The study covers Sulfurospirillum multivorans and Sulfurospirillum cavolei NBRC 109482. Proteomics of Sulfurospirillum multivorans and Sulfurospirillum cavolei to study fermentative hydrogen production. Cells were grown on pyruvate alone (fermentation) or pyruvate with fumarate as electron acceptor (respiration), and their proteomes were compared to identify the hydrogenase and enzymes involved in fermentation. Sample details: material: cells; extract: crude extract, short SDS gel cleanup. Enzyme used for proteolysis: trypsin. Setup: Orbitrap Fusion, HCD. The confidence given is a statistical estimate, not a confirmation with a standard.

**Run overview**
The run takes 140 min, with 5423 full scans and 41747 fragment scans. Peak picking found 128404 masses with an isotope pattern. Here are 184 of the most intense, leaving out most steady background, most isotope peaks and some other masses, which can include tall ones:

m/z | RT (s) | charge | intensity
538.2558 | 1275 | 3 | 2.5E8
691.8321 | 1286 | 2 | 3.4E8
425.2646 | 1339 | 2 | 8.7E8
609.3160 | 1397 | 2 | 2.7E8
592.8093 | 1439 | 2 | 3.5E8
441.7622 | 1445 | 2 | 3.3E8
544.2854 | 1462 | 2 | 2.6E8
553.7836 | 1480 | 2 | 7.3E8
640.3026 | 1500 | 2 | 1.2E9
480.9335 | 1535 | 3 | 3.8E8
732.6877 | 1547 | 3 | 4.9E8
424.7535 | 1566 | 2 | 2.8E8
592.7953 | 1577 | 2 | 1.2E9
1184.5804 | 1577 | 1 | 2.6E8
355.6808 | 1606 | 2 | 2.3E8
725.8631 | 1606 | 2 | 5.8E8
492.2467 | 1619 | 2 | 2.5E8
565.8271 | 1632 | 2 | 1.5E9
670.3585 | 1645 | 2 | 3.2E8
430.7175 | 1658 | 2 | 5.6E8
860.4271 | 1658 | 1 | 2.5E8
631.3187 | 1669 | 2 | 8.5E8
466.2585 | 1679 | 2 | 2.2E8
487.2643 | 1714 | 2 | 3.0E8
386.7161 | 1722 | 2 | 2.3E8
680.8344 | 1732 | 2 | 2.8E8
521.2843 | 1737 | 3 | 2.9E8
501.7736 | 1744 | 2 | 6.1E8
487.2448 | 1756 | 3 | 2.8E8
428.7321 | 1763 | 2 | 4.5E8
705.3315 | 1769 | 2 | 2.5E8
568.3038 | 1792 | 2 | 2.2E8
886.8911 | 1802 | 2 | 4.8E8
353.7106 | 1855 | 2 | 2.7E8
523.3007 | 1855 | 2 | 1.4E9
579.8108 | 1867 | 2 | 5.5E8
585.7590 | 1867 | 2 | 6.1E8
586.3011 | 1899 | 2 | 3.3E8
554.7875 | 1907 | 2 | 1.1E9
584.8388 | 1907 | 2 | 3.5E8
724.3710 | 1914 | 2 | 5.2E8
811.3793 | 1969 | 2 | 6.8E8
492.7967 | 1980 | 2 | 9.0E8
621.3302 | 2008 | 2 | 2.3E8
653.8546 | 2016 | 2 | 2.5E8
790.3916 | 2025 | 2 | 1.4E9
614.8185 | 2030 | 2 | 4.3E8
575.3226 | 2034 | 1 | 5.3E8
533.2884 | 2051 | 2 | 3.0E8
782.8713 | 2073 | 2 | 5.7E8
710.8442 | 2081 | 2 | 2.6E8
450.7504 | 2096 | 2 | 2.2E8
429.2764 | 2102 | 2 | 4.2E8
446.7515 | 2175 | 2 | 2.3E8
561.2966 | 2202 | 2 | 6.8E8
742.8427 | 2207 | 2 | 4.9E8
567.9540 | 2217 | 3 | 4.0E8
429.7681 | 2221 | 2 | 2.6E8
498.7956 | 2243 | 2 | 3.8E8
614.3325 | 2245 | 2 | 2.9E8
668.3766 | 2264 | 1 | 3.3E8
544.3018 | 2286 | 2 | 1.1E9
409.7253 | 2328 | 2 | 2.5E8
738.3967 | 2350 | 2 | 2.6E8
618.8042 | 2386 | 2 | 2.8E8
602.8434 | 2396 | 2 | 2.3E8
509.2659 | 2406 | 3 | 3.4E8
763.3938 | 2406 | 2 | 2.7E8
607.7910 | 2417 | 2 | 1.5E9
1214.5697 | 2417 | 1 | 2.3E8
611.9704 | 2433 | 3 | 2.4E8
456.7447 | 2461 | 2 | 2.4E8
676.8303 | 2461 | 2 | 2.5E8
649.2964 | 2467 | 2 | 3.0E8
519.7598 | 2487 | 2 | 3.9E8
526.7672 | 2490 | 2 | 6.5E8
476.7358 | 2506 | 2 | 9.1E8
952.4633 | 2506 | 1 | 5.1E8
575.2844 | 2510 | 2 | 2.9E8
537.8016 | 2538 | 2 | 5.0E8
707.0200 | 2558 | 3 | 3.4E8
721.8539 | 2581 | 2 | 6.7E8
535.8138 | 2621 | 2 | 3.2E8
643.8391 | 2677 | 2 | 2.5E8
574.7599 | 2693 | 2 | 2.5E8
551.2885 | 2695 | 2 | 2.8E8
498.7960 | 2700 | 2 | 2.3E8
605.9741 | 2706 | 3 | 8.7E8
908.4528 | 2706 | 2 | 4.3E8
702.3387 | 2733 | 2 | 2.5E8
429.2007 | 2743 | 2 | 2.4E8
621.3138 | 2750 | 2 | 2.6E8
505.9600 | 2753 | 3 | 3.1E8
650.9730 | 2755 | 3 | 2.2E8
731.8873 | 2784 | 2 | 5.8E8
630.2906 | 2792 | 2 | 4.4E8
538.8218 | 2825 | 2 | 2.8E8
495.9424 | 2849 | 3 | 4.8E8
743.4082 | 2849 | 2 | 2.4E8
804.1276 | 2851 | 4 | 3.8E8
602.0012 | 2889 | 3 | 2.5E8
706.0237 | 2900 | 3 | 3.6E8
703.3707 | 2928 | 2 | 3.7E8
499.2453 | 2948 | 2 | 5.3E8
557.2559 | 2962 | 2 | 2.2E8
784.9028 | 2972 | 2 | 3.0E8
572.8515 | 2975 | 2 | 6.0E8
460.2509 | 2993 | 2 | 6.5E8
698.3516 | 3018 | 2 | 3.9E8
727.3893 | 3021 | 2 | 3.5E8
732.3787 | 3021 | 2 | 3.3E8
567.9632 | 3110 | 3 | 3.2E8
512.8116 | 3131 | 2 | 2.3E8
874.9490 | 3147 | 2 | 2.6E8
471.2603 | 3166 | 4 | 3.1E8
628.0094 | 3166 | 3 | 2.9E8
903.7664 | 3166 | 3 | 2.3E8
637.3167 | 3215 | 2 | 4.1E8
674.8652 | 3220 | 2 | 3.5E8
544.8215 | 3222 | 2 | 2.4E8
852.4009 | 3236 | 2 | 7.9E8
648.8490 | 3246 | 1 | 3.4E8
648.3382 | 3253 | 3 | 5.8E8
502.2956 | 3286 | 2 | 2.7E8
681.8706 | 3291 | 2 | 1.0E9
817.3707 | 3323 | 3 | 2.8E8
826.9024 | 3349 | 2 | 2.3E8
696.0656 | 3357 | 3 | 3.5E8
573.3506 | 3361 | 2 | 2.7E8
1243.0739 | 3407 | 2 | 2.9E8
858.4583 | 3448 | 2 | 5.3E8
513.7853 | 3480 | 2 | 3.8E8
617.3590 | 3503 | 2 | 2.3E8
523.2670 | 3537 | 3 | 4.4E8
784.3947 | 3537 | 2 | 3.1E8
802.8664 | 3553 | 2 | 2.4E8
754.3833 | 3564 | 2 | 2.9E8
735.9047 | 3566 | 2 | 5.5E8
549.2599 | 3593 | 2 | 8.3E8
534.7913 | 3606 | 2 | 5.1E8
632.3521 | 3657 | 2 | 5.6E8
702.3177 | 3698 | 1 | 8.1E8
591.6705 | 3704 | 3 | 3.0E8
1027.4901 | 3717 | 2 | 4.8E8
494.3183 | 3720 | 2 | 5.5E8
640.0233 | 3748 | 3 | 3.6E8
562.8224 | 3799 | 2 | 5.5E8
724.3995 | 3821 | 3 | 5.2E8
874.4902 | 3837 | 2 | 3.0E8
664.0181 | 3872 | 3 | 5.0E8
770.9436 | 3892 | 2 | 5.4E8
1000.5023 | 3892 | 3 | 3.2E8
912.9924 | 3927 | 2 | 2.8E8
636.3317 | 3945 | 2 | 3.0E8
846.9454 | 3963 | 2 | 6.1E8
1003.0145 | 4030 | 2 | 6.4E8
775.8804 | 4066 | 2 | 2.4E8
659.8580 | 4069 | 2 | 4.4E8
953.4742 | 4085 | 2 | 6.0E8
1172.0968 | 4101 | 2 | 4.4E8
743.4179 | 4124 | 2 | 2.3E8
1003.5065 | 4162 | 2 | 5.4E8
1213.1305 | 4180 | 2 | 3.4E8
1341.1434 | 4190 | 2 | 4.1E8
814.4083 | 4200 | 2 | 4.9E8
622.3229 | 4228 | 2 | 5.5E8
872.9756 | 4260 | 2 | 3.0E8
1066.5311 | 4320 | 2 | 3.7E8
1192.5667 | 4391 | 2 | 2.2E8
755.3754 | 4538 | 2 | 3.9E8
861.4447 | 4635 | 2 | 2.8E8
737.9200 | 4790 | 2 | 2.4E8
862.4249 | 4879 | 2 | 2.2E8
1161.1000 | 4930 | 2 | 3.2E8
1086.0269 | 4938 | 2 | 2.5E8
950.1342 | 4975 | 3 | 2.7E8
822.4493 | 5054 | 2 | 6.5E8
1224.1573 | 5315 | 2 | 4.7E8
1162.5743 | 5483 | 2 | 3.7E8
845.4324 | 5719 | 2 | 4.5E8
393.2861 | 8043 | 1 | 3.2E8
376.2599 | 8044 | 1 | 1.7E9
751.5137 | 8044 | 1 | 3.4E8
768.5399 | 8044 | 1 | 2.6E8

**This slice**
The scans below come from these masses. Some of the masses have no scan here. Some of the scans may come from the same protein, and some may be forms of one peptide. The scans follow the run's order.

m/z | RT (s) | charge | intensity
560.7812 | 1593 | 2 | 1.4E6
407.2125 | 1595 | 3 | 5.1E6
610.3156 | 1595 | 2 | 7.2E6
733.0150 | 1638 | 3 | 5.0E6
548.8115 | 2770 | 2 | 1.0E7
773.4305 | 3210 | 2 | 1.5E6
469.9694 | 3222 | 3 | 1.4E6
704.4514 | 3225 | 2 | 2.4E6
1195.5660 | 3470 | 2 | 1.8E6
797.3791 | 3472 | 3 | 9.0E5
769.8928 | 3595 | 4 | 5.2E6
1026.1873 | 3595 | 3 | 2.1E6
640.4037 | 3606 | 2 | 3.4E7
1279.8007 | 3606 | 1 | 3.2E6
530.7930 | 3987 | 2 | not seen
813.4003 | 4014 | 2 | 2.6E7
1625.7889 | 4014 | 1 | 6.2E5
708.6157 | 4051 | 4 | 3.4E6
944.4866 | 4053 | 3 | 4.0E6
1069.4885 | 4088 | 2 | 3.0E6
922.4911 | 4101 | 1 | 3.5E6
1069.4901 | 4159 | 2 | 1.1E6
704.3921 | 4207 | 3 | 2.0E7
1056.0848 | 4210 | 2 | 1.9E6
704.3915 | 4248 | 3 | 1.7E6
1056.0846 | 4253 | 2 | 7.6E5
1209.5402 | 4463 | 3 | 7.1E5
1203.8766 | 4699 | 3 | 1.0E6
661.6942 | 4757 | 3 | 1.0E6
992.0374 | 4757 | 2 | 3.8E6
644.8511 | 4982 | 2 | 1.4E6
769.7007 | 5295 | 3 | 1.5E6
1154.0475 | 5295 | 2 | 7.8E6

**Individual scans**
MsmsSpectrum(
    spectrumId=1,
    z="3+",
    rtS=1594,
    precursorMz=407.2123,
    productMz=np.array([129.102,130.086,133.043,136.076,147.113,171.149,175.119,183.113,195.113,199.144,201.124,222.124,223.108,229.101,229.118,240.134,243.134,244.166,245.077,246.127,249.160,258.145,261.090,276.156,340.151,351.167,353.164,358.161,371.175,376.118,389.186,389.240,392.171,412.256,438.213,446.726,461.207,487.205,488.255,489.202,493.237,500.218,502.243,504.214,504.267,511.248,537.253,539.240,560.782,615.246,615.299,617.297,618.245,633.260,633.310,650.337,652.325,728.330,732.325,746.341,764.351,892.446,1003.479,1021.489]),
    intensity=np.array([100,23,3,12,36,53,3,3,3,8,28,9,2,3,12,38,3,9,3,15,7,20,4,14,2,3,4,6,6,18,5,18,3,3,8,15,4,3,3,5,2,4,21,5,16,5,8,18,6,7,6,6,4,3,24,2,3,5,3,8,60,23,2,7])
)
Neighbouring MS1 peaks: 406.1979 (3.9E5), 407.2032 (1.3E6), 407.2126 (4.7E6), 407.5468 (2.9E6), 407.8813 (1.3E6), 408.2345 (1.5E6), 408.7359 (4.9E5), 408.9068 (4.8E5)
Likeliest peptide: VVEKMEDLEK
Conf.: 0.99
Other contenders: none in contention
Fragment ions: y1-H2O 129.102, y1-NH3 130.086, y1 147.113, a2 171.149, b2 199.144, internal VE-CO 201.124, internal VE 229.118, internal LE 243.134, internal ED 245.077, y2-H2O 258.145, internal ME 261.090, y2 276.156, internal EDL-H2O 340.151, internal EDL 358.161, internal EKM-H2O 371.175, internal MED 376.118, internal EKM 389.186, y3 389.240, y7-NH3^2 438.213, y7^2 446.726, internal EDLE 487.205, internal VEKM 488.255, internal MEDL 489.202, y8-H2O^2 502.243, internal KMED 504.214, y4 504.267, y8^2 511.248, y9^2 560.782, y5-H2O 615.299, y5 633.310, y6-H2O 746.341, y6 764.351, y7 892.446, y8-H2O 1003.479, y8 1021.489

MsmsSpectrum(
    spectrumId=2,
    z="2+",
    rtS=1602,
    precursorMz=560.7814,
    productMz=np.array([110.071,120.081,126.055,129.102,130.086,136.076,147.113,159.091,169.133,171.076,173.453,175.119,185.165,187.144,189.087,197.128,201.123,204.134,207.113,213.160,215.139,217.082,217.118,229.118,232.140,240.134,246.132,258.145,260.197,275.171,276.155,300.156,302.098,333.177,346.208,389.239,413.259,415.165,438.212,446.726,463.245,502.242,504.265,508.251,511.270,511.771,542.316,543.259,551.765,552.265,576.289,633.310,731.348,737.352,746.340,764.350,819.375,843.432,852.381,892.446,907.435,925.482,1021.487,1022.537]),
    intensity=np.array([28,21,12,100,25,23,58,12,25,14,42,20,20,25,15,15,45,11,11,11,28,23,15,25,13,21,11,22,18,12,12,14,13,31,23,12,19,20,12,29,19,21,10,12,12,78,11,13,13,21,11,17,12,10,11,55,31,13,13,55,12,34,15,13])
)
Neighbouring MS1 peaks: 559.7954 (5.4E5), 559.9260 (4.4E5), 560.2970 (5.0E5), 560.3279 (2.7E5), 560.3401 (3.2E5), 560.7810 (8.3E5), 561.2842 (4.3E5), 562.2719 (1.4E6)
Relative to scan 1, this peptide measures about 99.07 Da lighter. The two peak together, so the shorter may have broken off the longer in the ion source. Recurring here: scan 1's y2, y3, y4, y5, y6, y7, y7^2 and y8.
Likeliest peptide: VEKMEDLEK
Conf.: 0.99
Other contenders: none in contention
Fragment ions: y1-H2O 129.102, y1-NH3 130.086, y1 147.113, a2 201.123, b2 229.118, y2-H2O 258.145, y2 276.155, y3 389.239, y7-NH3^2 438.212, y7^2 446.726, y8-H2O^2 502.242, y4 504.265, prec-NH3^2 552.265, y5 633.310, y6-H2O 746.340, y6 764.350, y7 892.446, y8 1021.487

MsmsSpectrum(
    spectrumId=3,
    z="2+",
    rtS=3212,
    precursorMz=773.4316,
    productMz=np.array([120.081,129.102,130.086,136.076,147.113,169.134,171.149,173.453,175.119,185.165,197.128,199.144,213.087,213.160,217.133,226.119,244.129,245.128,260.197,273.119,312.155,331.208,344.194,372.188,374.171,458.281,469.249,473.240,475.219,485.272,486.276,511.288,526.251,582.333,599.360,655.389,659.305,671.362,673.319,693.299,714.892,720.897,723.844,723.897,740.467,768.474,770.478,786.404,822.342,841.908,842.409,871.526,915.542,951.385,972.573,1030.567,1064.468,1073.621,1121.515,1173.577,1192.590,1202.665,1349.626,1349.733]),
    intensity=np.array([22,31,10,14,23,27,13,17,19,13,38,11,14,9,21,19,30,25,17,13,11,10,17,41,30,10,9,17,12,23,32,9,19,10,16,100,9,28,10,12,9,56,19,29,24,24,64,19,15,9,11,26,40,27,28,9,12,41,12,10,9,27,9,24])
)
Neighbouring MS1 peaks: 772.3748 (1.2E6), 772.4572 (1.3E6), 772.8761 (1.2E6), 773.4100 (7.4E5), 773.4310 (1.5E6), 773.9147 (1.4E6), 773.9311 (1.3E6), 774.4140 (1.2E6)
Likeliest peptide: VPFETTTPTGAAILK
Conf.: 0.99
Other contenders: none in contention
Fragment ions: immonium F 120.081, y1-H2O 129.102, y1-NH3 130.086, y1 147.113, a2 169.134, b2 197.128, y2 260.197, b3 344.194, internal PFE 374.171, b4 473.240, internal PFET 475.219, internal PTGAAI 511.288, y14-H2O^2 714.892, y14^2 723.897, y8 770.478, y9 871.526, y10 972.573, y11 1073.621, b12 1173.577, y12 1202.665, y13 1349.733

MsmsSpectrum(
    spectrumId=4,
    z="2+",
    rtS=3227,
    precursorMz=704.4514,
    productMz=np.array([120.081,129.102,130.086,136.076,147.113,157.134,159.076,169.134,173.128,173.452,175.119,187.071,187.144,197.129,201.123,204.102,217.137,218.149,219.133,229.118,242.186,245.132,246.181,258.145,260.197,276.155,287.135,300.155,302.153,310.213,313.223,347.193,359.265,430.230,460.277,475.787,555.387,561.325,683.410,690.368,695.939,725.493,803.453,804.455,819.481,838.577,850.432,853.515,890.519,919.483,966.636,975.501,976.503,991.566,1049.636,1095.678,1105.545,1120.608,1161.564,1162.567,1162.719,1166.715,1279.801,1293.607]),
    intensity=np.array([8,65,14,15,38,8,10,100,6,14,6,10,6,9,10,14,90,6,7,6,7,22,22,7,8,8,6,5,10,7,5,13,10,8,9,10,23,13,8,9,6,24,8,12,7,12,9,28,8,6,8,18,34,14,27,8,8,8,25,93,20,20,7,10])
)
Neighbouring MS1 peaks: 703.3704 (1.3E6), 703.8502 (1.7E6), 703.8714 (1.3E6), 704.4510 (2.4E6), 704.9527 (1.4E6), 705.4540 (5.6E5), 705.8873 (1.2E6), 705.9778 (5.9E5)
Likeliest peptide: KLAEQIGLPVIVK
Conf.: 0.99
Other contenders: none in contention
Fragment ions: y1-H2O 129.102, y1-NH3 130.086, y1 147.113, b2 242.186, y2 246.181, internal LPV 310.213, b3 313.223, y3 359.265, b9^2 475.787, y5 555.387, b6 683.410, prec-NH3^2 695.939, y7 725.493, y8 838.577, b8 853.515, y9 966.636, b10 1049.636, y10 1095.678, b11 1162.719, y11 1166.715, y12 1279.801
Apparently also in the isolation window: LMGEGDLETLAEK [z=2] - b2 245.132, y2 276.155, b3 302.153, y3 347.193, y4 460.277, y5 561.325, y6 690.368, y7 803.453, y9 975.501, y11 1161.564

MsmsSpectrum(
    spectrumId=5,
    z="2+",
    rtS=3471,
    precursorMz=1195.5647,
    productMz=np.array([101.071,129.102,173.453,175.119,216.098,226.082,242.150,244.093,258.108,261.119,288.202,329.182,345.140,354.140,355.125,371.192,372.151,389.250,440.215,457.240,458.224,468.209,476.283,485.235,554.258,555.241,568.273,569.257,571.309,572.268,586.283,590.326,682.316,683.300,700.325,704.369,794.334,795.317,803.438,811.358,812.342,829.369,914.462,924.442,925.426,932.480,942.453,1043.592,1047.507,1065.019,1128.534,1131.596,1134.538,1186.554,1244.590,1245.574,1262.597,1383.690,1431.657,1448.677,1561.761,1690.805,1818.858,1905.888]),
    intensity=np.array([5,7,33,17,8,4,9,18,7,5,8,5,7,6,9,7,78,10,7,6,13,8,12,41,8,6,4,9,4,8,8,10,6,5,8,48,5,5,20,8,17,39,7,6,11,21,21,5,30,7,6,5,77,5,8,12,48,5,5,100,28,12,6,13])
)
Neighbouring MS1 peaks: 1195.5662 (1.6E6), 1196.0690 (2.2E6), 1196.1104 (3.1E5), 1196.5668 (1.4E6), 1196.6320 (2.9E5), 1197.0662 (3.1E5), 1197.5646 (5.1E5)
Likeliest peptide: NEQLSQEIWQSDEVNNSTLR
Conf.: 0.99
Other contenders: none in contention
Fragment ions: immonium Q 101.071, y1 175.119, a2 216.098, b2-H2O 226.082, internal QL 242.150, b2 244.093, internal EQ 258.108, y2 288.202, internal QLS 329.182, internal SQE 345.140, b3-H2O 354.140, b3-NH3 355.125, internal EQL 371.192, b3 372.151, y3 389.250, a4 457.240, internal EQLS 458.224, b4-NH3 468.209, y4 476.283, b4 485.235, b5-H2O 554.258, b5-NH3 555.241, b5 572.268, y5 590.326, b6-H2O 682.316, b6-NH3 683.300, b6 700.325, y6 704.369, y7 803.438, b7-H2O 811.358, b7-NH3 812.342, b7 829.369, y8-H2O 914.462, b8-H2O 924.442, b8-NH3 925.426, y8 932.480, b8 942.453, y9 1047.507, y18-H2O^2 1065.019, b9 1128.534, y10 1134.538, prec-H2O^2 1186.554, y11-H2O 1244.590, y11-NH3 1245.574, y11 1262.597, y12-NH3 1431.657, y12 1448.677, y13 1561.761, y14 1690.805, y15 1818.858, y16 1905.888

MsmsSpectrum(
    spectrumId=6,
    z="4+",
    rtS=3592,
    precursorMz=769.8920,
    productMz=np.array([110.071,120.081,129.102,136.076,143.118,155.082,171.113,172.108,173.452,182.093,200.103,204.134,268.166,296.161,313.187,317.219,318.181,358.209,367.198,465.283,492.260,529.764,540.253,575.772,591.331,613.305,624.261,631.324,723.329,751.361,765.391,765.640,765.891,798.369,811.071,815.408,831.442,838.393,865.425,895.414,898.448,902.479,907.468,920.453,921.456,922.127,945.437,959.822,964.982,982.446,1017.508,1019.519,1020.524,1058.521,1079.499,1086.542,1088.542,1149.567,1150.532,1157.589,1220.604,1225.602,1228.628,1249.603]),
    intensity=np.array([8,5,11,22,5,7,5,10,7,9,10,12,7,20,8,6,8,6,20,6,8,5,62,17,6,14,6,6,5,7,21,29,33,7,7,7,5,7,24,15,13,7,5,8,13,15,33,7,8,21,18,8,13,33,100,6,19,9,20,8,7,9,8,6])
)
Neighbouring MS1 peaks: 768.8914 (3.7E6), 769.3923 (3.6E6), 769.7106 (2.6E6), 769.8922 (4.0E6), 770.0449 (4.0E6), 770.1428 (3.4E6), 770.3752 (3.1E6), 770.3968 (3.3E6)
Likeliest peptide: QAIAVYSTADKDALYLQHADASIC[+57.0215]IGGPK
Conf.: 0.99
Other contenders: none in contention
Fragment ions: immonium H 110.071, y1-H2O 129.102, immonium Y 136.076, internal AV-CO 143.118, internal GP 155.082, internal AV 171.113, a2 172.108, b2-H2O 182.093, b2 200.103, b3-NH3 296.161, b3 313.187, y4 358.209, b4-NH3 367.198, b5-H2O 465.283, y12^2 613.305, y6 631.324, prec-H2O^4 765.391, prec-NH3^4 765.640, prec-NH3^4 isotope 765.891, y23^3 811.071, y15^2 815.408, y8 831.442, y24^3 865.425, y25^3 898.448, y9 902.479, y17^2 907.468, y26^3 922.127, y27^3 959.822, y18^2 964.982, y10 1017.508, y19-NH3^2 1020.524, y20^2 1086.542, y11 1088.542, y12 1225.602

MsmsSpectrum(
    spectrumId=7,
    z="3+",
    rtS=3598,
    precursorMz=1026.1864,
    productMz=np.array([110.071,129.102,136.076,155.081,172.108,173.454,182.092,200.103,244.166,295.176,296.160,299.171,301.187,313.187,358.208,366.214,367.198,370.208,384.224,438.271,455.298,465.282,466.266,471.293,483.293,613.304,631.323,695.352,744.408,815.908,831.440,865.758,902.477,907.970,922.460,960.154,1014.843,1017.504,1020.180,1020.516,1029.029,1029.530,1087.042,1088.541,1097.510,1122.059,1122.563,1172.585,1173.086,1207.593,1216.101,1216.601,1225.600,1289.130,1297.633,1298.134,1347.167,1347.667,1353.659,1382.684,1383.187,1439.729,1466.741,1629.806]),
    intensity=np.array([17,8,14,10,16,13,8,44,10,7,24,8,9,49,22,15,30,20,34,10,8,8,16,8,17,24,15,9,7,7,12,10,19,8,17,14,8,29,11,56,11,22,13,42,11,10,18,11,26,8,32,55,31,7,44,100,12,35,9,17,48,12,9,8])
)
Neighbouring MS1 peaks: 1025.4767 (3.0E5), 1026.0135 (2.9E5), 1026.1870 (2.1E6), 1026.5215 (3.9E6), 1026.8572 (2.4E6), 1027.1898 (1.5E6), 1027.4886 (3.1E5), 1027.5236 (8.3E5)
Same neutral mass as scan 6, in a different charge state and at about the same time. Shared peaks include scan 6's y4, y6, y8, y9, y10, y11, y12 and y12^2.
Likeliest peptide: QAIAVYSTADKDALYLQHADASIC[+57.0215]IGGPK
Conf.: 0.99
Other contenders: none in contention
Fragment ions: immonium H 110.071, y1-H2O 129.102, immonium Y 136.076, internal GP 155.081, a2 172.108, b2-H2O 182.092, b2 200.103, y2 244.166, b3-H2O 295.176, b3-NH3 296.160, y3 301.187, b3 313.187, y4 358.208, b4-H2O 366.214, b4-NH3 367.198, b4 384.224, a5 455.298, b5-H2O 465.282, b5-NH3 466.266, y5 471.293, b5 483.293, y12^2 613.304, y6 631.323, y7 744.408, y8 831.440, y9 902.477, y10 1017.504, prec-H2O^3 1020.180, y19^2 1029.029, y19^2 isotope 1029.530, y11 1088.541, y21^2 1122.059, y21^2 isotope 1122.563, y22^2 1172.585, y22^2 isotope 1173.086, y12-H2O 1207.593, y23^2 1216.101, y23^2 isotope 1216.601, y12 1225.600, y24-NH3^2 1289.130, y24^2 1297.633, y24^2 isotope 1298.134, y25^2 1347.167, y25^2 isotope 1347.667, y13 1353.659, y26^2 1382.684, y26^2 isotope 1383.187, y14 1466.741, y15 1629.806

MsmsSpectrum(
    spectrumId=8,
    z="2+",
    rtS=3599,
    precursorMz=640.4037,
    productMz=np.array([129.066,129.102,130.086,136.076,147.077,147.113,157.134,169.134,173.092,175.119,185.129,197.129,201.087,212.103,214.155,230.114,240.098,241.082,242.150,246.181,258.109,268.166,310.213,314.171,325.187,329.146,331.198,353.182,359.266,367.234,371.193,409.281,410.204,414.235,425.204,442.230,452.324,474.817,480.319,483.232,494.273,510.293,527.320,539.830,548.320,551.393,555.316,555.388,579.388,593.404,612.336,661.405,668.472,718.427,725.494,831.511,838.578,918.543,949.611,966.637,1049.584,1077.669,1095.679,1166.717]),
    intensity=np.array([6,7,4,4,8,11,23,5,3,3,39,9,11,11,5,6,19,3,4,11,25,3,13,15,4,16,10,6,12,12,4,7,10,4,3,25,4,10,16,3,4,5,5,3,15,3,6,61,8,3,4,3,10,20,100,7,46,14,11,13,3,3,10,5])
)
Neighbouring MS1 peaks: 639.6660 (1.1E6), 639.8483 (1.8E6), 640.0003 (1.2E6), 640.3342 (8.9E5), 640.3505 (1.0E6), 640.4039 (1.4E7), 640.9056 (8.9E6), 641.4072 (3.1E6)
Against scan 4, this peptide measures about 128.10 Da lighter. Shared peaks include scan 4's y2, y3, y5, y7, y8, y9, y10 and y11. Shifted by that mass: scan 4's b3 to 185.129 (b2 here), b6 to 555.316 (b5 here).
Likeliest peptide: LAEQIGLPVIVK
Conf.: 0.99
Other contenders: none in contention
Fragment ions: y1-H2O 129.102, y1-NH3 130.086, y1 147.113, a2 157.134, internal PV-CO 169.134, internal AE-CO 173.092, b2 185.129, internal PV 197.129, internal AE 201.087, internal QI-CO 214.155, internal EQ-CO 230.114, internal EQ-H2O 240.098, internal QI 242.150, y2 246.181, internal EQ 258.109, internal GLP 268.166, internal LPV 310.213, b3 314.171, internal AEQ 329.146, internal EQI-H2O 353.182, y3 359.266, internal GLPV 367.234, internal EQI 371.193, internal PVIV 409.281, a4 414.235, b4-NH3 425.204, b4 442.230, a5 527.320, y10-NH3^2 539.830, b5 555.316, y5 555.388, b6 612.336, y6 668.472, y7 725.494, y8 838.578, y9-NH3 949.611, y9 966.637, y10-H2O 1077.669, y10 1095.679, y11 1166.717

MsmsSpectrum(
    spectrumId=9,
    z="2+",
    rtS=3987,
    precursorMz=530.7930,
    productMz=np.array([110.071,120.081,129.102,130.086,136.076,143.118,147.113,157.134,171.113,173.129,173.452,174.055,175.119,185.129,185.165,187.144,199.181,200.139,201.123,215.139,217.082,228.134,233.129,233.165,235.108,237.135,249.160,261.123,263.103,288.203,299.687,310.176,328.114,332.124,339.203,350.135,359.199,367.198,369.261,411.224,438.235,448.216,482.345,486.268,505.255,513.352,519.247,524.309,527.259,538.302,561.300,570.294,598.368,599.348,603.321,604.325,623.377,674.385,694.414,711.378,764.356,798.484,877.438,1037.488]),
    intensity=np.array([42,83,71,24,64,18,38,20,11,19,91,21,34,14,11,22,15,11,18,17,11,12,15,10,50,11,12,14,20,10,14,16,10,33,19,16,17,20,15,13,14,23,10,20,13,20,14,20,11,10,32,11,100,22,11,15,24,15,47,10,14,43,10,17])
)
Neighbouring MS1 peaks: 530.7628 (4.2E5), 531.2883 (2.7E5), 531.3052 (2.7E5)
Likeliest peptide: DFSIPNVLR
Conf.: 0.99
Other contenders: none in contention
Fragment ions: immonium F 120.081, y1 175.119, a2 235.108, b2 263.103, y2 288.203, y5^2 299.687, b3-H2O 332.124, b3 350.135, y3-H2O 369.261, y5 598.368, y7 798.484

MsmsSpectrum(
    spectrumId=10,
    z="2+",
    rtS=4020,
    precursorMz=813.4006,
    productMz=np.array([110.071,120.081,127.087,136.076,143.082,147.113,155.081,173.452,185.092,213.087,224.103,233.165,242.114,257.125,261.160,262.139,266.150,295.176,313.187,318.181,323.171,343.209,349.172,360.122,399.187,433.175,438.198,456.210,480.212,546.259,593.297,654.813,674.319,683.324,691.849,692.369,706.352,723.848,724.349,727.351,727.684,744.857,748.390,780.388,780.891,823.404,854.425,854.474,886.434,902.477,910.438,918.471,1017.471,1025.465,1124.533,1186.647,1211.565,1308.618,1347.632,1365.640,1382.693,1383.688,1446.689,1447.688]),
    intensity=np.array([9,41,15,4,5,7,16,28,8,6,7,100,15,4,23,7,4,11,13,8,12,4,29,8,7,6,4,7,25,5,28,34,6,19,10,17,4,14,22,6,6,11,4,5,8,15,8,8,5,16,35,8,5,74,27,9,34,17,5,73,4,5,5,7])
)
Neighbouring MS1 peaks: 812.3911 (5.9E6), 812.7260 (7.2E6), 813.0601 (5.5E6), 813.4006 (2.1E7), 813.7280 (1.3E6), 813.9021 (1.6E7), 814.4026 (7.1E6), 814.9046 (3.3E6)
Likeliest peptide: FIGPSVDSMVLMSDK
Conf.: 0.99
Other contenders: none in contention
Fragment ions: immonium F 120.081, internal GP-CO 127.087, y1 147.113, internal GP 155.081, internal PS 185.092, internal GPS-H2O 224.103, a2 233.165, internal GPS 242.114, b2 261.160, y2 262.139, b3 318.181, y3 349.172, internal PSVD 399.187, internal VDSM 433.175, y4 480.212, y5 593.297, y12^2 654.813, y13-H2O^2 674.319, y13^2 683.324, y6 692.369, y7 823.404, y8 910.438, y9 1025.465, y10 1124.533, y11 1211.565, y12 1308.618, y13-H2O 1347.632, y13 1365.640

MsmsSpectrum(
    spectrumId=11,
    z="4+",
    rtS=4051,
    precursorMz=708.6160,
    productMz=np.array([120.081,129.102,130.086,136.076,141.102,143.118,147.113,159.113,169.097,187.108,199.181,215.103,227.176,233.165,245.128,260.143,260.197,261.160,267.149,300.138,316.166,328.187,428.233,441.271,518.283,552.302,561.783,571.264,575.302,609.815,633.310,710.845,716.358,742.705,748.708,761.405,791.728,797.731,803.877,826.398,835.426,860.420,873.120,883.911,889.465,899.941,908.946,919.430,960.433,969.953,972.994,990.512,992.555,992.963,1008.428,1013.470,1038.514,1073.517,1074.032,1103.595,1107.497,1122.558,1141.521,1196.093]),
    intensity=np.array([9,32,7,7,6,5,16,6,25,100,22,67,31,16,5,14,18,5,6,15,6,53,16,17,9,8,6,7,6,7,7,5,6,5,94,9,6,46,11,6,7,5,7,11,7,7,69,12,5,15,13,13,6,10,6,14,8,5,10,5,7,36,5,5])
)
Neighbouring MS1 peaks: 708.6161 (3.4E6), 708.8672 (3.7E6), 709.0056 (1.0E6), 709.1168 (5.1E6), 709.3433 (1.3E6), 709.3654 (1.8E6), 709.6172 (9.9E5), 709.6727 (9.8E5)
Likeliest peptide: DVILFPAMKPLGESDDLTQKDEELK
Conf.: 0.99
Other contenders: none in contention
Fragment ions: immonium F 120.081, y1-H2O 129.102, y1-NH3 130.086, internal PA-CO 141.102, y1 147.113, internal PA 169.097, a2 187.108, internal IL-CO 199.181, b2 215.103, internal IL 227.176, internal LF-CO 233.165, internal FP 245.128, internal MK 260.143, y2 260.197, internal LF 261.160, internal PAM 300.138, internal FPA 316.166, b3 328.187, internal PAMK 428.233, b4 441.271, y4 518.283, y9^2 552.302, y10^2 609.815, y5 633.310, y12^2 710.845, y19^3 716.358, y20^3 748.708, y6 761.405, y21^3 797.731, y14^2 803.877, y22^3 835.426, y15^2 860.420, y23^3 873.120, y7 889.465, y16-H2O^2 899.941, y16^2 908.946, y17^2 972.994, y8 990.512, y18^2 1038.514, y19^2 1074.032, y9 1103.595, y20^2 1122.558, y21^2 1196.093

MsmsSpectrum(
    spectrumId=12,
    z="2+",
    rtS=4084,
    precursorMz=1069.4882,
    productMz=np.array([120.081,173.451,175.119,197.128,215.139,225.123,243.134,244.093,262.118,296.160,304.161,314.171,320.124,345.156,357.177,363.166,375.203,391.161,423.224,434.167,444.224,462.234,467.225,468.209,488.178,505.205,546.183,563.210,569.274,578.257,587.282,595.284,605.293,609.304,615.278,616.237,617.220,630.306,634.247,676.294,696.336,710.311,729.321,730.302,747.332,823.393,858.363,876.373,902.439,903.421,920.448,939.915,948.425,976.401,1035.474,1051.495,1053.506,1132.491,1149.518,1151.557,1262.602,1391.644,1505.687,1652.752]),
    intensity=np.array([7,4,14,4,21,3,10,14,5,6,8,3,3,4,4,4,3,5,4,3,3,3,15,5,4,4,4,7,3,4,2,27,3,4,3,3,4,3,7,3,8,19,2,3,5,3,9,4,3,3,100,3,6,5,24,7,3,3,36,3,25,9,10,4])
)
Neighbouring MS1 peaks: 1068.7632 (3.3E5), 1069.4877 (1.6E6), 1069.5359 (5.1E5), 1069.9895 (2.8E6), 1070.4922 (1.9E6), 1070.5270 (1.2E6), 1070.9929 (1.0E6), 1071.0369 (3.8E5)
Likeliest peptide: EIAN[+0.9840]GFNELNDPLDQYER
Conf.: 0.98
Other contenders: none in contention
Fragment ions: immonium F 120.081, y1 175.119, a2 215.139, b2-H2O 225.123, b2 243.134, internal NE 244.093, internal FN 262.118, b3-H2O 296.160, y2 304.161, b3 314.171, internal N[+0.9840]GF 320.124, internal NEL 357.177, internal FNE 391.161, internal N[+0.9840]GFN 434.167, y3 467.225, b5-H2O 468.209, y4-NH3 578.257, y4 595.284, b6-H2O 615.278, y5 710.311, b7-H2O 729.321, b7-NH3 730.302, b7 747.332, y6 823.393, b8-H2O 858.363, b8 876.373, y7-H2O 902.439, y7-NH3 903.421, y7 920.448, y16-NH3^2 939.915, y16^2 948.425, y8 1035.474, y9-NH3 1132.491, y9 1149.518, y10 1262.602, y11 1391.644, y12 1505.687, y13 1652.752

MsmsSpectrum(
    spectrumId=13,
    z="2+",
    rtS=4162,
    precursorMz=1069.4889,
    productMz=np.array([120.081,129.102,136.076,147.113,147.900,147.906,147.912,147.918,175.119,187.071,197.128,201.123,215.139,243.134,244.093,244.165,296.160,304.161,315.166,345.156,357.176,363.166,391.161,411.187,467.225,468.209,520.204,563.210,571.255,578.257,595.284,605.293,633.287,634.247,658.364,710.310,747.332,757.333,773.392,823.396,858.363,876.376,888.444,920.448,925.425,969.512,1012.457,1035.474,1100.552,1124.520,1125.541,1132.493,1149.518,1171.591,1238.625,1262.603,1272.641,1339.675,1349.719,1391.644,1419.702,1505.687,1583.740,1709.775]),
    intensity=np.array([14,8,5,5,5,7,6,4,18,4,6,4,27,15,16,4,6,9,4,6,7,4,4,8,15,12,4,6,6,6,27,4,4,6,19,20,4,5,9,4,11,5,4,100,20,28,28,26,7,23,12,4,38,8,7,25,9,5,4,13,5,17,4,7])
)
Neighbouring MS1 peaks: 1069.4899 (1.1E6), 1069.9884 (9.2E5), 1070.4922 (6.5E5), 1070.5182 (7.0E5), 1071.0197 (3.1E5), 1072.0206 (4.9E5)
Same precursor as scan 12. Shared peaks include scan 12's y5, y6, y7, y8, y9, y10, y11 and y12.
Likeliest peptide: EIAN[+0.9840]GFNELNDPLDQYER
Conf.: 0.99
Other contenders: none in contention
Fragment ions: immonium F 120.081, immonium Y 136.076, y1 175.119, internal AN[+0.9840] 187.071, a2 215.139, b2 243.134, internal NE 244.093, b3-H2O 296.160, y2 304.161, internal NEL 357.176, internal FNE 391.161, b4-H2O 411.187, y3 467.225, b5-H2O 468.209, y4-NH3 578.257, y4 595.284, a6 605.293, b6 633.287, y5 710.310, b7 747.332, y6 823.396, b8-H2O 858.363, b8 876.376, y7 920.448, y8 1035.474, y9-NH3 1132.493, y9 1149.518, y10 1262.603, y11 1391.644, y12 1505.687, y14 1709.775

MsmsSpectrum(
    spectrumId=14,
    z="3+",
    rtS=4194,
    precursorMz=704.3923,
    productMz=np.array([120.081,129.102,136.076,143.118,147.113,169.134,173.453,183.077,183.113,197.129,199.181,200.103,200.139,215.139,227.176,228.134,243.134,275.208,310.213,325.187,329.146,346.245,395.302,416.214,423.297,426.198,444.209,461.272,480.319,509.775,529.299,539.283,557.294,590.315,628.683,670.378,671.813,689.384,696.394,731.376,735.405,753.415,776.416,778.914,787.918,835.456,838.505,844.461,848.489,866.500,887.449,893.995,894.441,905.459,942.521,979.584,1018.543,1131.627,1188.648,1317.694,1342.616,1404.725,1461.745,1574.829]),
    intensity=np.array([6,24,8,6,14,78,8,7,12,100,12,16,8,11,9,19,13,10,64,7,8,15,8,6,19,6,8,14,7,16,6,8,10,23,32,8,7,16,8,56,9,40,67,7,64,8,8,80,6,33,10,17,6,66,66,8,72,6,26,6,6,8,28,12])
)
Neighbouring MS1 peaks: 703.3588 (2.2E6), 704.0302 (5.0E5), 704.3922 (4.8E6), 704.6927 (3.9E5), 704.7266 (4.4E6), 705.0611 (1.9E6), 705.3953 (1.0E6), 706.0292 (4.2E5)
Likeliest peptide: AGVPVILGSEGILESVEDAKK
Conf.: 0.99
Other contenders: none in contention
Fragment ions: y1-H2O 129.102, y1 147.113, internal VP-CO 169.134, internal VP 197.129, internal IL-CO 199.181, a3 200.139, internal LE-CO 215.139, internal IL 227.176, b3 228.134, internal LE 243.134, y2 275.208, internal PVI 310.213, b4 325.187, y3 346.245, internal PVIL 423.297, internal EDAK 444.209, y4 461.272, internal PVILG 480.319, y9^2 509.775, y5 590.315, y18^3 628.683, y6 689.384, y14^2 731.376, y7 776.416, y15-H2O^2 778.914, y15^2 787.918, y16-H2O^2 835.456, y16^2 844.461, y8-H2O 887.449, y17^2 893.995, y8 905.459, y18^2 942.521, y9 1018.543, y10 1131.627, y11 1188.648, y12 1317.694, y13 1404.725, y14 1461.745, y15 1574.829

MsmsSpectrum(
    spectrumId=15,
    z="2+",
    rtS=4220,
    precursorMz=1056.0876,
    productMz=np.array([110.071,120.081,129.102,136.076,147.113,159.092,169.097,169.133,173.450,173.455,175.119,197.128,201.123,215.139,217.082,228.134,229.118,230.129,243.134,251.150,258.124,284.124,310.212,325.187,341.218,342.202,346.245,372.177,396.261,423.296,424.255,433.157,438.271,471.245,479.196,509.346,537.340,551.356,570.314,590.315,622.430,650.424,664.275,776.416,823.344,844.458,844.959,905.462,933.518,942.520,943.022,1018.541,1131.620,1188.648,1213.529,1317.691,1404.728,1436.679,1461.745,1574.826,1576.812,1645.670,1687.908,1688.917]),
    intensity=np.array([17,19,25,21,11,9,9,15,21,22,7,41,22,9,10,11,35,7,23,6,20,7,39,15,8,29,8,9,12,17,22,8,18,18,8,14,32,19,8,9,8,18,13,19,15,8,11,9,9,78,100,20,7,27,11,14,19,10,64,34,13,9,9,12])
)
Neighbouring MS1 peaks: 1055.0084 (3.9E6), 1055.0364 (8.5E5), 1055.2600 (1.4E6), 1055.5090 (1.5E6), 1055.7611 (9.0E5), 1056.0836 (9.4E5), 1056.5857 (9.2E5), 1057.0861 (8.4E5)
Same neutral mass as scan 14, in a different charge state and at about the same time. Shared peaks include that scan's y10, y11, y12, y13, y14, y15, y16^2 and y18^2.
Likeliest peptide: AGVPVILGSEGILESVEDAKK
Conf.: 0.99
Other contenders: none in contention
Fragment ions: y1-H2O 129.102, y1 147.113, b3 228.134, internal PVI 310.212, b4 325.187, y3 346.245, a5 396.261, internal PVIL 423.296, b5 424.255, a6 509.346, b6 537.340, y5 590.315, a7 622.430, b7 650.424, y7 776.416, y16^2 844.458, y16^2 isotope 844.959, y8 905.462, y18-H2O^2 933.518, y18^2 942.520, y18^2 isotope 943.022, y9 1018.541, y10 1131.620, y11 1188.648, y12 1317.691, y13 1404.728, y14 1461.745, y15 1574.826, y16 1687.908, y16 isotope 1688.917

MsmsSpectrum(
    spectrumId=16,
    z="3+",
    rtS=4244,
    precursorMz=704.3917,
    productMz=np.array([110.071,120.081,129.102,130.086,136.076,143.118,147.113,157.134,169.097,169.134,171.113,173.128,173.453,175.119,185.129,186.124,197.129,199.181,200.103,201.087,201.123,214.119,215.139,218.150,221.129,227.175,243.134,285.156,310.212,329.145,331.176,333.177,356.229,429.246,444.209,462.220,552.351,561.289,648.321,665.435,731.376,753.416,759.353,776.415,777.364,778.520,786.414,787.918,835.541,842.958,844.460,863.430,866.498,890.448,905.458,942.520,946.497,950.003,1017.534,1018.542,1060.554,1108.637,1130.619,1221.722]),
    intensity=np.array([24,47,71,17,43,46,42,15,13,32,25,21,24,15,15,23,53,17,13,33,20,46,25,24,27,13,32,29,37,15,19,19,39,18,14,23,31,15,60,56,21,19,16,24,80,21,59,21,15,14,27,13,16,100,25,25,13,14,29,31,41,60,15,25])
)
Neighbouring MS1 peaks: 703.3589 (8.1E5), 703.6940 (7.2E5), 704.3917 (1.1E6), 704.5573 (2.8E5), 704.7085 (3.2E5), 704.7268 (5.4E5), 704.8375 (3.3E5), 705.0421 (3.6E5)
Likeliest peptide: KAGVPVILGSEGILESVEDAK
Conf.: 0.99
Other contenders: none in contention
Fragment ions: b3-H2O^2 120.081, y1-H2O 129.102, y1-NH3 130.086, internal LG-CO 143.118, y1 147.113, internal VP-CO 169.134, internal LG 171.113, internal VP 197.129, internal IL-CO 199.181, y2-NH3 201.123, internal LE-CO 215.139, y2 218.150, internal IL 227.175, internal LE 243.134, internal PVI 310.212, y3 333.177, b4 356.229, y4-H2O 444.209, y4 462.220, b6 552.351, y5 561.289, y6 648.321, b7 665.435, y7-H2O 759.353, y7 777.364, b8 778.520, b9 835.541, y8 890.448, y10 1060.554, b12 1108.637, b13 1221.722

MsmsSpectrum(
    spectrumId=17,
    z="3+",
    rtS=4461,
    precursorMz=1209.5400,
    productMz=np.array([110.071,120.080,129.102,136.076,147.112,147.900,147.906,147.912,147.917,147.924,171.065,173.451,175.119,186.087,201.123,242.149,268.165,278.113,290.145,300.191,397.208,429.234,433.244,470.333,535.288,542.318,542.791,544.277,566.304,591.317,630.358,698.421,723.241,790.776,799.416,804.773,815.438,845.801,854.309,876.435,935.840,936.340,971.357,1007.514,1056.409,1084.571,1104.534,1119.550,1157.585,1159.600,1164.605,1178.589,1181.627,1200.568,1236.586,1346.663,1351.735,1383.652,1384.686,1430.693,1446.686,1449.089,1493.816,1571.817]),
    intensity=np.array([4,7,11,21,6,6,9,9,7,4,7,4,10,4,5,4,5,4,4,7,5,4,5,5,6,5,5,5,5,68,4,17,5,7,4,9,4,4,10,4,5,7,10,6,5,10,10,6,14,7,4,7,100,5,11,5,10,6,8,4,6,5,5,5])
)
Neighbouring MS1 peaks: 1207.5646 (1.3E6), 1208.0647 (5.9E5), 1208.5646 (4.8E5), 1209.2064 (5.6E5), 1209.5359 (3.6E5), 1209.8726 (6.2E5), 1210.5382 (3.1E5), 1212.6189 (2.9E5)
Likeliest peptide: NAGDDEAHEM[+15.9949]DEDYVYALGYGLPPTAGQGLGIDR as its M+1 isotope
Conf.: 0.70
Other contenders: NAGDDEAH[+15.9949]EMDEDYVYALGYGLPPTAGQGLGIDR as its M+1 isotope [0.15]
These differ only in where the modification sits.
Fragment ions under the best match: immonium H 110.071, immonium Y 136.076, y1 175.119, b2 186.087, internal ALG 242.149, internal GLP 268.165, internal GYG 278.113, y2 290.145, y11^2 542.791, y12^2 591.317, y6 630.358, b13^2 723.241, b14^2 804.773, y8 815.438, b15-NH3^2 845.801, b15^2 854.309, b16^2 935.840, b16^2 isotope 936.340, b17^2 971.357, b19^2 1056.409, y11 1084.571, y12-NH3 1164.605, y12 1181.627, y14 1351.735, y16 1571.817

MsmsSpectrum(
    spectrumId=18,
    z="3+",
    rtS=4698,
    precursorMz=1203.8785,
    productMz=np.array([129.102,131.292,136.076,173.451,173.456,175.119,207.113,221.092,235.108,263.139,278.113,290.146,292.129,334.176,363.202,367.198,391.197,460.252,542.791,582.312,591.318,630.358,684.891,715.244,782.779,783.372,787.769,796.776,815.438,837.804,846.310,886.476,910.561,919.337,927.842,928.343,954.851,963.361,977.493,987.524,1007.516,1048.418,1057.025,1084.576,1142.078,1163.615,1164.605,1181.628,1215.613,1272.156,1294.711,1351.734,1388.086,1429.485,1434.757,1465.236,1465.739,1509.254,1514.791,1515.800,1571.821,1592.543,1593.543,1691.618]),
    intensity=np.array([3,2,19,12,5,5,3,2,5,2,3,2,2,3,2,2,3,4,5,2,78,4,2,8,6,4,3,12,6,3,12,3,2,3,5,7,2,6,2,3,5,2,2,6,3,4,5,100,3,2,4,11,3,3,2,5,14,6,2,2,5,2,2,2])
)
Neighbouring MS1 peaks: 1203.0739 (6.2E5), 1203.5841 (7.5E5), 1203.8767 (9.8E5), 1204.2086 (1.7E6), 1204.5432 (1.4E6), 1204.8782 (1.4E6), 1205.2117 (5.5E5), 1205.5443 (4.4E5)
Likeliest peptide: NAGDDEAHEMDEDYVYALGYGLPPTAGQGLGIDR
Conf.: 0.99
Other contenders: none in contention
Fragment ions: immonium Y 136.076, y1 175.119, internal YA-CO 207.113, internal GY 221.092, internal YA 235.108, internal YV 263.139, internal GYG 278.113, y2 290.146, internal VYA 334.176, internal PPTA 367.198, internal LGYG 391.197, y4 460.252, y11^2 542.791, y12-H2O^2 582.312, y12^2 591.318, y6 630.358, b13^2 715.244, b14-H2O^2 787.769, b14^2 796.776, y8 815.438, b15-NH3^2 837.804, b15^2 846.310, y9 886.476, b16-NH3^2 919.337, b16^2 927.842, b16^2 isotope 928.343, b17-NH3^2 954.851, b17^2 963.361, y10 987.524, b19^2 1048.418, y11 1084.576, y12-H2O 1163.615, y12-NH3 1164.605, y12 1181.628, y13 1294.711, y14 1351.734, b13 1429.485, y15 1514.791, y15 isotope 1515.800, y16 1571.821, b14 1592.543, b14 isotope 1593.543, b15 1691.618

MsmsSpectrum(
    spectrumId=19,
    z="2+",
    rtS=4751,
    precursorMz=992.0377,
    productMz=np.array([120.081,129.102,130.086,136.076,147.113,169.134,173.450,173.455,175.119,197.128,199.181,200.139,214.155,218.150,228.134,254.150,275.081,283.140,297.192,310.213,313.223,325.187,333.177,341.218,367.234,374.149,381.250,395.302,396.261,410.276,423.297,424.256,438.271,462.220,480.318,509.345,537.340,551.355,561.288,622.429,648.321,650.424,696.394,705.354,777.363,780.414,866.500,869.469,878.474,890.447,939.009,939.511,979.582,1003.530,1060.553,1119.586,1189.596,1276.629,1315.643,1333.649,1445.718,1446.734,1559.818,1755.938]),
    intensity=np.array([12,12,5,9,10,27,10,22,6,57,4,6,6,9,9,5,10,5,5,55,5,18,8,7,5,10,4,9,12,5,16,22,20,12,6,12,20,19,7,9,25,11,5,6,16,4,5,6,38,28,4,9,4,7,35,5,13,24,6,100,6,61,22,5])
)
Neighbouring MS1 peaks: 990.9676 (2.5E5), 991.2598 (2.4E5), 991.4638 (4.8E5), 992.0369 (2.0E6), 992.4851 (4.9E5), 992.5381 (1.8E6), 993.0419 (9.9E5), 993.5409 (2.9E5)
Relative to scan 16, the neutral mass is about 128.09 Da lighter. Shared peaks include scan 16's y2, y3, y4, y5, y6, y7, y8 and y10. Moved by the same mass: that scan's b4 to 228.134 (b3 here), b6 to 424.256 (b5 here), b7 to 537.340 (b6 here), b8 to 650.424 (b7 here).
Likeliest peptide: AGVPVILGSEGILESVEDAK
Conf.: 0.99
Other contenders: none in contention
Fragment ions: y1-H2O 129.102, y1-NH3 130.086, y1 147.113, internal VP-CO 169.134, internal VP 197.128, a3 200.139, y2 218.150, b3 228.134, internal GVP 254.150, a4 297.192, internal PVI 310.213, b4 325.187, y3 333.177, a5 396.261, internal PVIL 423.297, b5 424.256, y4 462.220, internal PVILG 480.318, a6 509.345, b6 537.340, y5 561.288, a7 622.429, y6 648.321, b7 650.424, y7 777.363, y15^2 780.414, y17-H2O^2 869.469, y17^2 878.474, y8 890.447, y9 1003.530, y10 1060.553, y11 1189.596, y12 1276.629, y13-H2O 1315.643, y13 1333.649, y14 1446.734, y15 1559.818, y17 1755.938

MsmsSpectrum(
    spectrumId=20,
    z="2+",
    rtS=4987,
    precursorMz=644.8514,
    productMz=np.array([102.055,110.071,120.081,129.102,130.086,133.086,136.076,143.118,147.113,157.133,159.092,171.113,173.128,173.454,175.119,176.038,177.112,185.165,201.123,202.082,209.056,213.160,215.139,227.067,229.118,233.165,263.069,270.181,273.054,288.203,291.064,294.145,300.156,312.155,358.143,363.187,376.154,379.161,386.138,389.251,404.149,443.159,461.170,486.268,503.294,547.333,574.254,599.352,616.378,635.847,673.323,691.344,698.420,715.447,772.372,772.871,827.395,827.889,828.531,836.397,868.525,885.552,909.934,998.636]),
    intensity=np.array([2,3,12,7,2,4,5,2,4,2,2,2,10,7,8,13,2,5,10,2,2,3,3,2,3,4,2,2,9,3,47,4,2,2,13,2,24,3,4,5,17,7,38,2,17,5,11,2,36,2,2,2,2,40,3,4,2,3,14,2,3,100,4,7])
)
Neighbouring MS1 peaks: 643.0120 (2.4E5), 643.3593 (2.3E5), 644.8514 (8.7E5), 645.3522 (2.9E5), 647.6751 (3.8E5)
Likeliest peptide: not identified

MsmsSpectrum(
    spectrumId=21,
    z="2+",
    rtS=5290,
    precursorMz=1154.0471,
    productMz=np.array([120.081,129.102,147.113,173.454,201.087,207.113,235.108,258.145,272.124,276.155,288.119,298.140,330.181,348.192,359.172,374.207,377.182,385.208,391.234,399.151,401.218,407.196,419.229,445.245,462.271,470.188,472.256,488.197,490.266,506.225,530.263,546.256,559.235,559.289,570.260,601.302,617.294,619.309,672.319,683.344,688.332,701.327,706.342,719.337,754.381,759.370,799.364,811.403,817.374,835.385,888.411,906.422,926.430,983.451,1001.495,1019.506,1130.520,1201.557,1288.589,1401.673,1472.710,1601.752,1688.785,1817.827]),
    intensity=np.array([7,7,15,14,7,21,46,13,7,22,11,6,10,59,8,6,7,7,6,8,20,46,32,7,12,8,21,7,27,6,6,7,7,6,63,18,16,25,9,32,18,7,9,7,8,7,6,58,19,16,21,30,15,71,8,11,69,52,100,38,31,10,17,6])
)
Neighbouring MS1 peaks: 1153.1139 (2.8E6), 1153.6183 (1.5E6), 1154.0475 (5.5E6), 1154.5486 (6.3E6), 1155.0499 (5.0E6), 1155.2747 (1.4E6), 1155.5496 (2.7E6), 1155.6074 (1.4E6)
Likeliest peptide: SFLAAESEALSAFGDGALYMEK
Conf.: 0.99
Other contenders: none in contention
Fragment ions: immonium F 120.081, y1-H2O 129.102, y1 147.113, internal AE 201.087, a2 207.113, b2 235.108, y2-H2O 258.145, internal AAE 272.124, y2 276.155, internal AES 288.119, b3-H2O 330.181, b3 348.192, internal LAAE 385.208, a4 391.234, b4-H2O 401.218, y3 407.196, b4 419.229, a5 462.271, b5-H2O 472.256, b5 490.266, y4 570.260, b6-H2O 601.302, b6 619.309, y5 683.344, b7-H2O 688.332, b7 706.342, y6 754.381, y7 811.403, b8-H2O 817.374, b8 835.385, b9-H2O 888.411, b9 906.422, y8 926.430, y9 983.451, b10-H2O 1001.495, b10 1019.506, y10 1130.520, y11 1201.557, y12 1288.589, y13 1401.673, y14 1472.710, y15 1601.752, y16 1688.785, y17 1817.827

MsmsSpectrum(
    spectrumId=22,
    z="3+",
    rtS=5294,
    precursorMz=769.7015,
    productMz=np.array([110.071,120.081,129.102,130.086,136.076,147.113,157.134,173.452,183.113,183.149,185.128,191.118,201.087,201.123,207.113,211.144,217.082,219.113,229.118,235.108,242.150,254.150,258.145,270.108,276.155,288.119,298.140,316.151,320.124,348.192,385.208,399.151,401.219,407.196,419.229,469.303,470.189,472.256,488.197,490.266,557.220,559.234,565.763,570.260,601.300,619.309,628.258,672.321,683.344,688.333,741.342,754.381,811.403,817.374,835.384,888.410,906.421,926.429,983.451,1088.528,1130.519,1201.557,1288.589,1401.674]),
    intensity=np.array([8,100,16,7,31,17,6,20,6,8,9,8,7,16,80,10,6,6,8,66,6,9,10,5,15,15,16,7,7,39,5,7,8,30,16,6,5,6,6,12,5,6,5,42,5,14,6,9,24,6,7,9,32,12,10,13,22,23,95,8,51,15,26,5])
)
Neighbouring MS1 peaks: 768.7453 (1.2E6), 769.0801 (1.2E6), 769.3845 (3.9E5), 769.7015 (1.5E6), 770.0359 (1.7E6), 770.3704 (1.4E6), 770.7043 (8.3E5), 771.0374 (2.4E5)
Same neutral mass as scan 21, at another charge and at about the same time. The peaks in common include that scan's y6, y7, y8, y9, y10, y11, y12 and y13.
Likeliest peptide: SFLAAESEALSAFGDGALYMEK
Conf.: 0.99
Other contenders: none in contention
Fragment ions: immonium F 120.081, y1-H2O 129.102, y1-NH3 130.086, immonium Y 136.076, y1 147.113, internal LA-CO 157.134, internal LS-H2O 183.113, internal LA 185.128, internal AF-CO 191.118, internal AE 201.087, internal LS 201.123, a2 207.113, internal ES 217.082, internal AF 219.113, b2 235.108, internal GAL 242.150, y2-H2O 258.145, internal AES-H2O 270.108, y2 276.155, internal AES 288.119, internal FGD 320.124, b3 348.192, internal LAAE 385.208, b4-H2O 401.219, y3 407.196, b4 419.229, b5-H2O 472.256, b5 490.266, y10^2 565.763, y4 570.260, b6-H2O 601.300, b6 619.309, y5 683.344, b7-H2O 688.333, y6 754.381, y7 811.403, b8-H2O 817.374, b8 835.384, b9-H2O 888.410, b9 906.421, y8 926.429, y9 983.451, b11-H2O 1088.528, y10 1130.519, y11 1201.557, y12 1288.589, y13 1401.674

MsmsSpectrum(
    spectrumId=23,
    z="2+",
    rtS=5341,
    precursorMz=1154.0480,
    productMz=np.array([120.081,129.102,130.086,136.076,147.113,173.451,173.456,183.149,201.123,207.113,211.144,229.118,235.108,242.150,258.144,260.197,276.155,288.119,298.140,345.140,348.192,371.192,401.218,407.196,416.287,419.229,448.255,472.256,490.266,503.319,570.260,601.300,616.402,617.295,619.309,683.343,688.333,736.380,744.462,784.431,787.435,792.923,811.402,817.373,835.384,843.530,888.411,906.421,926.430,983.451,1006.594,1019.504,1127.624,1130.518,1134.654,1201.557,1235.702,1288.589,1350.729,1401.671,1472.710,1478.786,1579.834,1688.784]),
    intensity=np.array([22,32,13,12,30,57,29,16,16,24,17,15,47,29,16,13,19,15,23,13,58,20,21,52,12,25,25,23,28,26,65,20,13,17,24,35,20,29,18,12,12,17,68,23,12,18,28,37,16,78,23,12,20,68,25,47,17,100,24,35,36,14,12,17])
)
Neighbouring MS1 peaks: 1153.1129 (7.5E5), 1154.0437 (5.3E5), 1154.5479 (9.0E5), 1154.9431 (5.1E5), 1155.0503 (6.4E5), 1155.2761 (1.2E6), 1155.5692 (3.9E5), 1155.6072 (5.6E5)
The same neutral mass as scan 22, at another charge. Shared peaks include that scan's y5, y7, y8, y9, y10, y11, y12 and y13.
Likeliest peptide: SFLAAESEALSAFGDGALYMEK
Conf.: 0.99
Other contenders: none in contention
Fragment ions: immonium F 120.081, y1-H2O 129.102, y1-NH3 130.086, immonium Y 136.076, y1 147.113, internal LS 201.123, a2 207.113, b2 235.108, y2-H2O 258.144, y2 276.155, internal AES 288.119, b3 348.192, b4-H2O 401.218, y3 407.196, b4 419.229, b5-H2O 472.256, b5 490.266, y4 570.260, b6-H2O 601.300, b6 619.309, y5 683.343, b7-H2O 688.333, y7 811.402, b8-H2O 817.373, b8 835.384, b9-H2O 888.411, b9 906.421, y8 926.430, y9 983.451, b10 1019.504, y10 1130.518, y11 1201.557, y12 1288.589, y13 1401.671, y14 1472.710, y16 1688.784
Apparently also in the isolation window: LQEVTGRPFVTAGDLVEATQDTGAYVQISGVLK [z=3] - b2 242.150, y2 260.197, b3 371.192, y4 416.287, y5 503.319, y6 616.402, y7 744.462, b7 784.431, y8 843.530, y9 1006.594, b10 1127.624, y11 1134.654, y12 1235.702, y13 1350.729, y14 1478.786, y15 1579.834

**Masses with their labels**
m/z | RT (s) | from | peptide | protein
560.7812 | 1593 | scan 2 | VEKMEDLEK | accC
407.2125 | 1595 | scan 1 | VVEKMEDLEK | accC
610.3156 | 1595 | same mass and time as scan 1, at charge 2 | VVEKMEDLEK | accC
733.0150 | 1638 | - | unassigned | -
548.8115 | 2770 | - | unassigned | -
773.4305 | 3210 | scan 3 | VPFETTTPTGAAILK | Putative nickel insertion protein (A0AA86AME7)
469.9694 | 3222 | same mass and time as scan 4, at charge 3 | KLAEQIGLPVIVK | accC
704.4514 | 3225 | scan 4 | KLAEQIGLPVIVK | accC
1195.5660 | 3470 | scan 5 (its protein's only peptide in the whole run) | NEQLSQEIWQSDEVNNSTLR | Response regulator receiver domain protein (CheY-like) (A0AA86DZ48) (rests on one peptide)
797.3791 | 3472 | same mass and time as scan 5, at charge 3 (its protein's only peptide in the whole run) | NEQLSQEIWQSDEVNNSTLR | Response regulator receiver domain protein (CheY-like) (A0AA86DZ48) (rests on one peptide)
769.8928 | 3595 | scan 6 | QAIAVYSTADKDALYLQHADASIC[+57.0215]IGGPK | accC
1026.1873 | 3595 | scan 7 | QAIAVYSTADKDALYLQHADASIC[+57.0215]IGGPK | accC
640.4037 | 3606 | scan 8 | LAEQIGLPVIVK | accC
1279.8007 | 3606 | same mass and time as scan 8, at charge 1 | LAEQIGLPVIVK | accC
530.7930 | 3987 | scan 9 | DFSIPNVLR | Putative nickel insertion protein (A0AA86AME7)
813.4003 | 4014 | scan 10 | FIGPSVDSMVLMSDK | accC
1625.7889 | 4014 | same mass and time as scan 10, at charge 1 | FIGPSVDSMVLMSDK | accC
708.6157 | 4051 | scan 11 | DVILFPAMKPLGESDDLTQKDEELK | lysS
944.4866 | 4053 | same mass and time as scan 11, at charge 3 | DVILFPAMKPLGESDDLTQKDEELK | lysS
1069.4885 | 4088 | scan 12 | EIAN[+0.9840]GFNELNDPLDQYER | lysS
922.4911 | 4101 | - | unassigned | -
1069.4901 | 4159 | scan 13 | EIAN[+0.9840]GFNELNDPLDQYER | lysS
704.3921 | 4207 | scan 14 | AGVPVILGSEGILESVEDAKK | accC
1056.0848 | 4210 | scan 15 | AGVPVILGSEGILESVEDAKK | accC
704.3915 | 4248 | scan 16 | KAGVPVILGSEGILESVEDAK | accC
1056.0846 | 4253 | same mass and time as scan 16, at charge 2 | KAGVPVILGSEGILESVEDAK | accC
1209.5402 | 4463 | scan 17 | NAGDDEAHEM[+15.9949]DEDYVYALGYGLPPTAGQGLGIDR as its M+1 isotope (site uncertain) | lysS
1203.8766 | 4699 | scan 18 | NAGDDEAHEMDEDYVYALGYGLPPTAGQGLGIDR | lysS
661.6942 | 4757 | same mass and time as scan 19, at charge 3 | AGVPVILGSEGILESVEDAK | accC
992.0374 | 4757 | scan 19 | AGVPVILGSEGILESVEDAK | accC
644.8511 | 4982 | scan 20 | unassigned | -
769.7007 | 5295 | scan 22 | SFLAAESEALSAFGDGALYMEK | accC
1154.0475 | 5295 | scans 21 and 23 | SFLAAESEALSAFGDGALYMEK | accC

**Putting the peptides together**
- Scans 1, 2, 4, 6, 7, 8, 10, 14, 15, 16, 19, 21, 22 and 23: 10 peptides of Biotin carboxylase (accC, A0AA86AR07). These scans cover residues 28-56, 103-117, 126-159 and 171-202 of its 443 residues.
- Scans 3 and 9: 2 peptides of Putative nickel insertion protein (SMUL_1677, A0AA86AME7). These scans cover residues 192-206 and 231-239 of its 395 residues.
- Scans 11, 12, 13, 17 and 18: 3 peptides of Lysine--tRNA ligase (lysS, A0AA86DXG0). These scans cover residues 412-429, 438-471 and 484-508 of its 508 residues.